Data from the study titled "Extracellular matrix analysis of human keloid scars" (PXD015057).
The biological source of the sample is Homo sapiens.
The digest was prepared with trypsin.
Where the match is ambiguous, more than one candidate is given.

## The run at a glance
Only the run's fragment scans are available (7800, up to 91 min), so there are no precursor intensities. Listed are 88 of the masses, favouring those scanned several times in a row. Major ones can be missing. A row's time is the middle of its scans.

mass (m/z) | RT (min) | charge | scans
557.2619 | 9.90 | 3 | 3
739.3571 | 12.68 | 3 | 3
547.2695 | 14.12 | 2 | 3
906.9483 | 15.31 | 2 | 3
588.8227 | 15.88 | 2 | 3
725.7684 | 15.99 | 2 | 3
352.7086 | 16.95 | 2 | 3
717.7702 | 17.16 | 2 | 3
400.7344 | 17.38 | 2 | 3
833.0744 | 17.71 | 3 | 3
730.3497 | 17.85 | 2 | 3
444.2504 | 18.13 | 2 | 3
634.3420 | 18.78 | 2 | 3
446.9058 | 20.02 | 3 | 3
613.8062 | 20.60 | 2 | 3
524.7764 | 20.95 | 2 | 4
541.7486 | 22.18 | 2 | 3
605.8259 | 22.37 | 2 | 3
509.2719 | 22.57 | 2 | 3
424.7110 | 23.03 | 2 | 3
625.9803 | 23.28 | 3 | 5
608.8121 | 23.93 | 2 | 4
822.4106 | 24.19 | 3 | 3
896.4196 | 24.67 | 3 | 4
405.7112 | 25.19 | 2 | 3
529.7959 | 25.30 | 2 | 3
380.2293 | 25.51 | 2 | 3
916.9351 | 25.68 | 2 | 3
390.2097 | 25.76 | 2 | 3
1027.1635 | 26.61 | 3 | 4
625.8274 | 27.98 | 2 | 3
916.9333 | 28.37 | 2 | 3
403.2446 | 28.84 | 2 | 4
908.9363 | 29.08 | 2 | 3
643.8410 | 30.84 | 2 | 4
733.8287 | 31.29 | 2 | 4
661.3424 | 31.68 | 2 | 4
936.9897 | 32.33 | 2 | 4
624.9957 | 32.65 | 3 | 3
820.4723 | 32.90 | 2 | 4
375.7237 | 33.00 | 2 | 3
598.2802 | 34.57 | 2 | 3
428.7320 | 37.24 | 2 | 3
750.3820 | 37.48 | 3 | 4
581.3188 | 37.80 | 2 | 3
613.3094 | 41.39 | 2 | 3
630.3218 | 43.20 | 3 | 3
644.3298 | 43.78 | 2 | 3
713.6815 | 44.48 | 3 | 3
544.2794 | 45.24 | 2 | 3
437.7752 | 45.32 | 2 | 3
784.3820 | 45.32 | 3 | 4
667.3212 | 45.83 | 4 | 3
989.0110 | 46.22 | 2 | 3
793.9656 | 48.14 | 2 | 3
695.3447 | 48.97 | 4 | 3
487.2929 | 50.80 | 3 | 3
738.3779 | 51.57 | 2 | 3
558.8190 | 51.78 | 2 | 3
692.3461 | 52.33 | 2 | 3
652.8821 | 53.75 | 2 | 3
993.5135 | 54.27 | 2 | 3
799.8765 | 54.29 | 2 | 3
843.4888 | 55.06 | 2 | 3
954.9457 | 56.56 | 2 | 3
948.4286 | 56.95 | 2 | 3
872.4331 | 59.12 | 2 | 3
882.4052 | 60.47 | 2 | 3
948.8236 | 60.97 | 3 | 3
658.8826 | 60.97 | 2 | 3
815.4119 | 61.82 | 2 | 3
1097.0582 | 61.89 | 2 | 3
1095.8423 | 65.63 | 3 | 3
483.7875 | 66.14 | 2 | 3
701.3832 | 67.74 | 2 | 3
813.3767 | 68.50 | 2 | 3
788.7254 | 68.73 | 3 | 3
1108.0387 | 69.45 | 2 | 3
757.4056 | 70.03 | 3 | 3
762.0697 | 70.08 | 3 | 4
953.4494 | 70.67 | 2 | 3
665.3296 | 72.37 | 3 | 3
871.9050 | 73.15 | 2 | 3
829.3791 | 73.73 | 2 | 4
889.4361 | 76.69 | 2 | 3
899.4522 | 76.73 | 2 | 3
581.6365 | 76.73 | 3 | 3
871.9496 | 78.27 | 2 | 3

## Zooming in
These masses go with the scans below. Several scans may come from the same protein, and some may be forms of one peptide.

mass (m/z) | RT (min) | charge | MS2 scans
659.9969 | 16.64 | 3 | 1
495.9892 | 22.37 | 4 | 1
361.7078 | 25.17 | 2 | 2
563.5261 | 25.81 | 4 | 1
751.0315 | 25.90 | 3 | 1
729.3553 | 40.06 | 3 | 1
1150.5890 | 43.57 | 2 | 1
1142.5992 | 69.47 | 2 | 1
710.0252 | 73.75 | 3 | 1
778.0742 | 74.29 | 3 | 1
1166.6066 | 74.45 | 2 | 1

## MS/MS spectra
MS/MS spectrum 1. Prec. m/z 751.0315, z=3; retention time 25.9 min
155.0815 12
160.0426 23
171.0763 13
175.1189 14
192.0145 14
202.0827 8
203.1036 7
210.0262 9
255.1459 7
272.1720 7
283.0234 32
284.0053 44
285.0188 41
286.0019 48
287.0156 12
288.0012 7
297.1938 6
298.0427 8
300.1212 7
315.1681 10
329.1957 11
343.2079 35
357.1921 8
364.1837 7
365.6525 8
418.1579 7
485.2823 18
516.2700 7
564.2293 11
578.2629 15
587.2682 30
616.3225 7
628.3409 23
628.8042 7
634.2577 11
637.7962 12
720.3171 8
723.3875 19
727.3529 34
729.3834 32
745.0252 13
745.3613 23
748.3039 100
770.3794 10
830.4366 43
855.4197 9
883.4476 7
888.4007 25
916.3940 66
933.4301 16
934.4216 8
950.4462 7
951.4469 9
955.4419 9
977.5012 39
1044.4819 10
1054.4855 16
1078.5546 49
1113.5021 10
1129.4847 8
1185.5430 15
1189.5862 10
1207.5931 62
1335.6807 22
Peptide candidates: {"RGDMSSNPAKETFTTGLDAPR": 0.99}
What each peak is: 175.1189 y(1), 202.0827 SN internal, 203.1036 TT internal, 255.1459 y(2)-NH3, 272.1720 y(2), 297.1938 PAK internal, 343.2079 y(3), 365.6525 b(7)-H2O(2+), 578.2629 b(11)-H2O(2+), 587.2682 b(11)(2+), 628.3409 y(6), 634.2577 b(6), 637.7962 b(12)(2+), 729.3834 y(7), 745.0252 p-H2O(3+), 745.3613 p-NH3(3+), 748.3039 b(7), 830.4366 y(8), 888.4007 a(9), 916.3940 b(9), 977.5012 y(9), 1044.4819 b(10), 1078.5546 y(10), 1189.5862 y(11)-H2O, 1207.5931 y(11), 1335.6807 y(12)

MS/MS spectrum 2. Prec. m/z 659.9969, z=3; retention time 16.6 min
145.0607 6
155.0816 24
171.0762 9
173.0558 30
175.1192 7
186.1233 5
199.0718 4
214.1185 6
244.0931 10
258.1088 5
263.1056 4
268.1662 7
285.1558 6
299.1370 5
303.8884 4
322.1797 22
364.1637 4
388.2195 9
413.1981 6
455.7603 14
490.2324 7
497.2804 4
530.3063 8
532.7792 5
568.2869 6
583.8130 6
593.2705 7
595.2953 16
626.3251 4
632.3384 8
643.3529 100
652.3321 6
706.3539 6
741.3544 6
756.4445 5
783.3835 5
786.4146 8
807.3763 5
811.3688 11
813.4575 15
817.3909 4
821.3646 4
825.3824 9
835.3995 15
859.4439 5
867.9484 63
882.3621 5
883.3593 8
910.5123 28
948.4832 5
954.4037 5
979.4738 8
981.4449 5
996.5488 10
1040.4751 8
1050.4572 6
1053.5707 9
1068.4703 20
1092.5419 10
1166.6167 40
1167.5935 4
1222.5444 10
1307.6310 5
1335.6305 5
Peptide candidates: {"DGAP[+15.9949]GRP[+15.9949]GAP[+15.9949]GSPGLP[+15.9949]GQIGR": 0.70}
What each peak is: 145.0607 a(2), 155.0816 PG internal, 171.0762 P[+15.9949]G internal, 173.0558 b(2), 175.1192 y(1), 244.0931 b(3), 258.1088 P[+15.9949]GS internal, 268.1662 PGL internal, 299.1370 P[+15.9949]GQ internal, 322.1797 y(6)(2+), 455.7603 y(9)(2+), 530.3063 y(5), 568.2869 P[+15.9949]GRP[+15.9949]GA internal, 626.3251 y(6)-NH3, 643.3529 y(6), 756.4445 y(7), 811.3688 b(9), 813.4575 y(8), 817.3909 b(18)(2+), 859.4439 y(18)-NH3(2+), 867.9484 y(18)(2+), 910.5123 y(9), 981.4449 b(11), 1040.4751 a(12), 1050.4572 b(12)-H2O, 1068.4703 b(12), 1222.5444 b(14), 1307.6310 a(15), 1335.6305 b(15)

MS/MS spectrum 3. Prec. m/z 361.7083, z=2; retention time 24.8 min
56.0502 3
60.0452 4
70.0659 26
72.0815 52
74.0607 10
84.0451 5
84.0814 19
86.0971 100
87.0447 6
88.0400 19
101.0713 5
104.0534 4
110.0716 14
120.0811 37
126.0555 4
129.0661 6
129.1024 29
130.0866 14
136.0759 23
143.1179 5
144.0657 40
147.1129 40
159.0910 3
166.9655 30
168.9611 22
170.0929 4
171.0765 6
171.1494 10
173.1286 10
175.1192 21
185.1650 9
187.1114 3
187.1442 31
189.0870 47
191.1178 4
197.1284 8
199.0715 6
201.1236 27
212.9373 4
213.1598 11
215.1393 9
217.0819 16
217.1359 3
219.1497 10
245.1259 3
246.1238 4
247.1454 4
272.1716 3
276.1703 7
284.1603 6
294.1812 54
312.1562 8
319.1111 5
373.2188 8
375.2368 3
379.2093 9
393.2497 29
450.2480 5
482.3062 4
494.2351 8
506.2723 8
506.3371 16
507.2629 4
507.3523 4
Peptide candidates: {"TSTSKAK": 0.60}
What each peak is: 60.0452 imm. S, 74.0607 a(1), 84.0814 imm. K-NH3, 129.1024 y(1)-H2O, 130.0866 y(1)-NH3, 147.1129 y(1), 171.0765 b(2)-H2O, 189.0870 b(2), 201.1236 y(2)-NH3

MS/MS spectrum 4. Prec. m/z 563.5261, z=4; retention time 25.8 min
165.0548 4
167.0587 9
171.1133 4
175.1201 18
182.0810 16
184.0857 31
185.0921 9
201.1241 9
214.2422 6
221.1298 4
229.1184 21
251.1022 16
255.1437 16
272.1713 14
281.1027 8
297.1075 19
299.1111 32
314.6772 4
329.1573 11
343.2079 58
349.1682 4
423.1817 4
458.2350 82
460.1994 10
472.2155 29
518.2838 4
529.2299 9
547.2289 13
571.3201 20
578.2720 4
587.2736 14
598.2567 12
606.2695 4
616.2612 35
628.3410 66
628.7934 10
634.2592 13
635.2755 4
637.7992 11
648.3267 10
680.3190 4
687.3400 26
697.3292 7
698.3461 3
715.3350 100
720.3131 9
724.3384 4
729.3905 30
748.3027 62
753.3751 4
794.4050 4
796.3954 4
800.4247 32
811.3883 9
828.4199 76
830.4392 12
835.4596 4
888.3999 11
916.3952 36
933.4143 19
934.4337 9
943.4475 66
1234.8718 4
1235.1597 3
The same neutral mass as scan 1, in a different charge state and at about the same time. Recurring here: that scan's b(11)(2+), b(12)(2+), y(1), y(2), y(3), y(6), y(7) and y(8).
Peptide candidates: {"RGDMSSNPAKETFTTGLDAPR": 0.99}
What each peak is: 171.1133 GL internal, 175.1201 y(1), 201.1241 LD-CO internal, 229.1184 LD internal, 255.1437 y(2)-NH3, 272.1713 y(2), 314.6772 y(6)(2+), 329.1573 b(3), 343.2079 y(3), 423.1817 b(8)(2+), 458.2350 y(4), 460.1994 b(4), 547.2289 b(5), 571.3201 y(5), 578.2720 b(11)-H2O(2+), 587.2736 b(11)(2+), 606.2695 a(6), 616.2612 b(6)-H2O, 628.3410 y(6), 628.7934 b(12)-H2O(2+), 634.2592 b(6), 637.7992 b(12)(2+), 720.3131 a(7), 729.3905 y(7), 748.3027 b(7), 830.4392 y(8), 888.3999 a(9), 916.3952 b(9)

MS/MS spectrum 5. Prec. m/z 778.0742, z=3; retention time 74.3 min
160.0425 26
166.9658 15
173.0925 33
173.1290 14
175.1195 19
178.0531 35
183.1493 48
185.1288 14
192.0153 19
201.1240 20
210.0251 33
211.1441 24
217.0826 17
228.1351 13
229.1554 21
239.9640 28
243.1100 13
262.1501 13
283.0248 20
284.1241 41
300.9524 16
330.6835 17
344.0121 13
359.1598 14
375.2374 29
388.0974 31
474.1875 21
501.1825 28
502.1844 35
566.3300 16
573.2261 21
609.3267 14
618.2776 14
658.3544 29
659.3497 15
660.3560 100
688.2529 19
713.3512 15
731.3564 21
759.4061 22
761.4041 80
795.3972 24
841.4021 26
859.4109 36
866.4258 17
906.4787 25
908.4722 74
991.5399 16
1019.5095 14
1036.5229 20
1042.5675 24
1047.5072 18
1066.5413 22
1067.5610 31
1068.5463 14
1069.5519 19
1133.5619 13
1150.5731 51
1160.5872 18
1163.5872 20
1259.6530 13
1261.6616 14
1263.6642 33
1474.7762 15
Peptide candidates: {"TAADTTGLQPILNQFTPAN[+0.9840]ISR with an M+2 precursor": 0.80}
What each peak is: 173.0925 b(2), 175.1195 y(1), 262.1501 y(2), 284.1241 PAN[+0.9840] internal, 359.1598 b(4), 375.2374 y(3), 566.3300 PILNQ internal, 618.2776 b(7), 658.3544 y(6), 713.3512 b(8)-H2O, 731.3564 b(8), 759.4061 y(7), 841.4021 b(9)-H2O, 859.4109 b(9), 906.4787 y(8), 1069.5519 b(11), 1261.6616 y(11)

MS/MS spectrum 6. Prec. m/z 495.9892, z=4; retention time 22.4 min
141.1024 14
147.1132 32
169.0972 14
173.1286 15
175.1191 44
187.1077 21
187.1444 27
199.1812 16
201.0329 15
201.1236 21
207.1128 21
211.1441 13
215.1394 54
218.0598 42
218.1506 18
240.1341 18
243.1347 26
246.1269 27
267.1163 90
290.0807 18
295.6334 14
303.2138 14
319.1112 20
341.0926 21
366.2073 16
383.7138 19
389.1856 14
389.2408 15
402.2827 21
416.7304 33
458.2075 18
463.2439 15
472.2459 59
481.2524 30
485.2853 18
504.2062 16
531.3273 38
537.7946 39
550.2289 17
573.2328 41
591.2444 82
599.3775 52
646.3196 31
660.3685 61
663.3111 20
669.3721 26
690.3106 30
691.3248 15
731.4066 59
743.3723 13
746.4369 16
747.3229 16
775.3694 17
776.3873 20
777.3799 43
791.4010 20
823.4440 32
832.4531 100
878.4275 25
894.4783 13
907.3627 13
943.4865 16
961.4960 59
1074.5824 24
Peptide candidates: {"KMEDSVGC[+57.0215]LETAEEVKR": 0.99}
What each peak is: 169.0972 SV-H2O internal, 175.1191 y(1), 187.1077 SV internal, 215.1394 LE-CO internal, 218.0598 GC[+57.0215] internal, 243.1347 LE internal, 303.2138 y(2), 366.2073 y(6)(2+), 389.1856 b(3), 402.2827 y(3), 416.7304 y(7)(2+), 472.2459 y(8)-H2O(2+), 481.2524 y(8)(2+), 531.3273 y(4), 537.7946 y(9)(2+), 573.2328 b(5)-H2O, 591.2444 b(5), 646.3196 y(11)(2+), 660.3685 y(5), 690.3106 b(6), 731.4066 y(6), 832.4531 y(7), 907.3627 b(8), 943.4865 y(8)-H2O, 961.4960 y(8), 1074.5824 y(9)

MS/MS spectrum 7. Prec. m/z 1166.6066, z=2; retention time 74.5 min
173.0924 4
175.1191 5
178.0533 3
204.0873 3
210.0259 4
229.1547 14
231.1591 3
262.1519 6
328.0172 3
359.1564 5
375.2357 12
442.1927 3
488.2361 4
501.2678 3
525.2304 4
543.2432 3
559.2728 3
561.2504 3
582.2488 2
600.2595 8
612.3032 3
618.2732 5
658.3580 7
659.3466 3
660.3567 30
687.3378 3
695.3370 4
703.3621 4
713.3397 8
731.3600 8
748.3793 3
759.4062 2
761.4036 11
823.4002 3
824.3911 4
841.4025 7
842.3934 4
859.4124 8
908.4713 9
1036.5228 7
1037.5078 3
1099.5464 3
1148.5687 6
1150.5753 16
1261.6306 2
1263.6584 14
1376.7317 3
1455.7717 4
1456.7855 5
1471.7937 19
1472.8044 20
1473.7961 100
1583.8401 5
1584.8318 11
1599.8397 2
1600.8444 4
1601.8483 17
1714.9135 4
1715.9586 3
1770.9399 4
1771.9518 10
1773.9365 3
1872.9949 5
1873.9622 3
Peptide candidates: {"TAADTTGLQPILNQFTPAN[+0.9840]ISR with an M+2 precursor": 0.90}
What each peak is: 173.0924 b(2), 175.1191 y(1), 262.1519 y(2), 359.1564 b(4), 375.2357 y(3), 442.1927 b(5)-H2O, 543.2432 b(6)-H2O, 561.2504 b(6), 600.2595 b(7)-H2O, 618.2732 b(7), 658.3580 y(6), 703.3621 a(8), 713.3397 b(8)-H2O, 731.3600 b(8), 759.4062 y(7), 841.4025 b(9)-H2O, 842.3934 b(9)-NH3, 859.4124 b(9), 1148.5687 y(10), 1471.7937 y(13), 1472.8044 y(13) 13C, 1473.7961 y(13) 13C2, 1599.8397 y(14), 1600.8444 y(14) 13C, 1601.8483 y(14) 13C2

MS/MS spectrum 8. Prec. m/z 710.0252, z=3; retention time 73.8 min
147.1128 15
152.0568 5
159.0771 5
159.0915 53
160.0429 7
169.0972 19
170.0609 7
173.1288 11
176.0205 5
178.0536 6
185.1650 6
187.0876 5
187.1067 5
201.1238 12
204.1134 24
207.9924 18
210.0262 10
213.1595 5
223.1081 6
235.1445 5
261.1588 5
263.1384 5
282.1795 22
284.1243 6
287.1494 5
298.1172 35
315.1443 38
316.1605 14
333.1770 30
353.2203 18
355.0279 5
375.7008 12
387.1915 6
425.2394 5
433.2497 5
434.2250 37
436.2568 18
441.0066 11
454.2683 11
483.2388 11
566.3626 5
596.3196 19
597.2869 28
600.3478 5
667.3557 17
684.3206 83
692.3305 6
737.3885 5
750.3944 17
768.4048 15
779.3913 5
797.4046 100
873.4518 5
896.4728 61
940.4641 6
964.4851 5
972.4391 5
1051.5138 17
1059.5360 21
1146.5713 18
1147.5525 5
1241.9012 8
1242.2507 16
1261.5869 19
Peptide candidates: {"WQPAIATVDSYVISYTGEK": 0.99}
What each peak is: 147.1128 y(1), 159.0771 TG internal, 159.0915 imm. W, 169.0972 PA internal, 173.1288 TV-CO internal, 185.1650 VI-CO internal, 201.1238 TV internal, 213.1595 VI internal, 235.1445 YV-CO internal, 263.1384 YV internal, 282.1795 PAI internal, 287.1494 a(2), 298.1172 b(2)-NH3, 315.1443 b(2), 333.1770 y(3), 353.2203 PAIA internal, 434.2250 y(4), 454.2683 PAIAT internal, 483.2388 b(4), 596.3196 b(5), 597.2869 y(5), 667.3557 b(6), 684.3206 y(6), 750.3944 b(7)-H2O, 768.4048 b(7), 779.3913 y(7)-H2O, 797.4046 y(7), 896.4728 y(8), 964.4851 b(9)-H2O, 1051.5138 b(10)-H2O, 1059.5360 y(9), 1146.5713 y(10), 1261.5869 y(11)

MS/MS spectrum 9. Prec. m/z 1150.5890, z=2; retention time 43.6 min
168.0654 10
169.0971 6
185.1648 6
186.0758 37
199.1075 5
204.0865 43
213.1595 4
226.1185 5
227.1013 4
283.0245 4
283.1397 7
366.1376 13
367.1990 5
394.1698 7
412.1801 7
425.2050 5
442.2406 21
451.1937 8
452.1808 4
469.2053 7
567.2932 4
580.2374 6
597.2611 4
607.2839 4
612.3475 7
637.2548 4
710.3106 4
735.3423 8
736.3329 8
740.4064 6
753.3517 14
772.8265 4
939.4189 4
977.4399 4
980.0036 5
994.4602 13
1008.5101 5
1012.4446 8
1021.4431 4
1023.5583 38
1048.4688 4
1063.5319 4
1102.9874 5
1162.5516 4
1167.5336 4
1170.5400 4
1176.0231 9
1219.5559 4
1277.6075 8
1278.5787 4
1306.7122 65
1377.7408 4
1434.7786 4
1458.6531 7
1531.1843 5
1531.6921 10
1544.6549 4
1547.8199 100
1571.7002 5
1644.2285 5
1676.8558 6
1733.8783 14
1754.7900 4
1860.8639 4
Peptide candidates: {"GVQGPQGEP[+15.9949]GAP[+15.9949]GLP[+15.9949]GIQGLP[+15.9949]GPR": 0.70}
What each peak is: 226.1185 PQ internal, 283.1397 QGP internal, 412.1801 PQGE internal, 442.2406 y(4), 567.2932 b(6), 607.2839 b(7)-NH3, 612.3475 y(6), 735.3423 b(8)-H2O, 736.3329 b(8)-NH3, 740.4064 y(7), 753.3517 b(8), 977.4399 b(11)-NH3, 980.0036 y(20)(2+), 994.4602 b(11), 1008.5101 y(21)(2+), 1023.5583 y(10), 1063.5319 y(22)-H2O(2+), 1277.6075 b(14), 1306.7122 y(13), 1377.7408 y(14), 1434.7786 y(15), 1547.8199 y(16), 1676.8558 y(17), 1733.8783 y(18)

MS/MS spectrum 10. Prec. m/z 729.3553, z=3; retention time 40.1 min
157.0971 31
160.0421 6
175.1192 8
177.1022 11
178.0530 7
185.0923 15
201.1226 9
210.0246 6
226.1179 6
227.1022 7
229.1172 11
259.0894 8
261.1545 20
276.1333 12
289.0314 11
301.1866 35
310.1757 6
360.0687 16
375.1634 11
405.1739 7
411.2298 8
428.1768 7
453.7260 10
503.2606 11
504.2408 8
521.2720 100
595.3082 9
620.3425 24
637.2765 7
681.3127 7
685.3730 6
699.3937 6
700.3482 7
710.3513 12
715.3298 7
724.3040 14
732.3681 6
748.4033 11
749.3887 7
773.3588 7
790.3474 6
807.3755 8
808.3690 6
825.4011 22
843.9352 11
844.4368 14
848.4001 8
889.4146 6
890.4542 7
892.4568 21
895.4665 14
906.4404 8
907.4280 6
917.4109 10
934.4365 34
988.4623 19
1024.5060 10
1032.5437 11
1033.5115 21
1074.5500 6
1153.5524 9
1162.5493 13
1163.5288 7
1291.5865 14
Peptide candidates: {"SSNNPHSPIVEEFQVPYNK": 0.99}
What each peak is: 157.0971 SP-CO internal, 185.0923 SP internal, 201.1226 VE-CO internal, 229.1172 VE internal, 261.1545 y(2), 276.1333 FQ internal, 375.1634 PYN internal, 405.1739 EFQ internal, 503.2606 y(4)-H2O, 504.2408 y(4)-NH3, 521.2720 y(4), 620.3425 y(5), 637.2765 b(6), 700.3482 y(18)(3+), 724.3040 b(7), 748.4033 y(6), 843.9352 y(14)(2+), 844.4368 y(14)(2+) 13C, 892.4568 y(15)(2+), 895.4665 y(7), 906.4404 a(9), 917.4109 b(9)-NH3, 934.4365 b(9), 1024.5060 y(8), 1033.5115 b(10), 1153.5524 y(9), 1162.5493 b(11), 1291.5865 b(12)

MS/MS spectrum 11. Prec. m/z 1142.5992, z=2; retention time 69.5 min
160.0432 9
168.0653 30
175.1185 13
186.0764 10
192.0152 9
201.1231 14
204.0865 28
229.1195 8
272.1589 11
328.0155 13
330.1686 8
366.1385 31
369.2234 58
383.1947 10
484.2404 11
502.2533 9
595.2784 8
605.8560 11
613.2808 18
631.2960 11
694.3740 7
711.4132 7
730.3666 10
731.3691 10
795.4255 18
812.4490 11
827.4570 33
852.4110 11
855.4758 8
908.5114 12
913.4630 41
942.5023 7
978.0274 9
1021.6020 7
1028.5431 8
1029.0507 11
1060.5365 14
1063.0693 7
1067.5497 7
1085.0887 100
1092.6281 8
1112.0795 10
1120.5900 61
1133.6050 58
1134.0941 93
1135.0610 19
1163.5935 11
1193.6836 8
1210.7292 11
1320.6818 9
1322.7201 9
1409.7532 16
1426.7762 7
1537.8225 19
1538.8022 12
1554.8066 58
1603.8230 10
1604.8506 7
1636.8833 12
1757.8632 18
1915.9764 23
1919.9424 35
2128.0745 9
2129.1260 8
Peptide candidates: {"DLTATEVQSETALLTWRPPR": 0.99}
What each peak is: 175.1185 y(1), 201.1231 a(2), 229.1195 b(2), 330.1686 b(3), 369.2234 y(3), 383.1947 b(4)-H2O, 484.2404 b(5)-H2O, 502.2533 b(5), 605.8560 y(10)(2+), 613.2808 b(6)-H2O, 631.2960 b(6), 694.3740 y(5)-NH3, 711.4132 y(5), 730.3666 b(7), 795.4255 y(6)-NH3, 812.4490 y(6), 827.4570 y(14)(2+), 908.5114 y(7)-NH3, 942.5023 y(16)(2+), 978.0274 y(17)(2+), 1021.6020 y(8)-NH3, 1028.5431 y(18)(2+), 1029.0507 y(18)(2+) 13C, 1085.0887 y(19)(2+), 1092.6281 y(9)-NH3, 1133.6050 p-H2O(2+), 1134.0941 p-NH3(2+), 1193.6836 y(10)-NH3, 1210.7292 y(10), 1322.7201 y(11)-NH3, 1409.7532 y(12)-NH3, 1426.7762 y(12), 1537.8225 y(13)-NH3, 1636.8833 y(14)-NH3, 1915.9764 b(17)

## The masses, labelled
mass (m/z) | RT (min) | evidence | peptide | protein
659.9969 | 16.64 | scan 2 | DGAP[+15.9949]GRP[+15.9949]GAP[+15.9949]GSPGLP[+15.9949]GQIGR (uncertain) | COL16A1, if the peptide is right
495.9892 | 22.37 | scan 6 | KMEDSVGC[+57.0215]LETAEEVKR | MYH9
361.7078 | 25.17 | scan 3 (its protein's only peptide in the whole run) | TSTSKAK (uncertain) | MAP4, if the peptide is right (rests on one peptide)
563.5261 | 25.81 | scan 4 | RGDMSSNPAKETFTTGLDAPR | TNC
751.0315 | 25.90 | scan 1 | RGDMSSNPAKETFTTGLDAPR | TNC
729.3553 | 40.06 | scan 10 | SSNNPHSPIVEEFQVPYNK | C1S
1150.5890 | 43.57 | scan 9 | GVQGPQGEP[+15.9949]GAP[+15.9949]GLP[+15.9949]GIQGLP[+15.9949]GPR (uncertain) | COL16A1, if the peptide is right
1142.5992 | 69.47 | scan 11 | DLTATEVQSETALLTWRPPR | TNC
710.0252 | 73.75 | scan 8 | WQPAIATVDSYVISYTGEK | TNC
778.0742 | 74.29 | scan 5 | TAADTTGLQPILNQFTPAN[+0.9840]ISR with an M+2 precursor (uncertain) | ITGAV, if the peptide is right
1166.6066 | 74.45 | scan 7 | TAADTTGLQPILNQFTPAN[+0.9840]ISR with an M+2 precursor | ITGAV

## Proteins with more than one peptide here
- Scans 1, 4, 8 and 11: 3 peptides of Tenascin (TNC, P24821). These scans cover residues 877-897, 1819-1837 and 1892-1911 of its 2201 residues.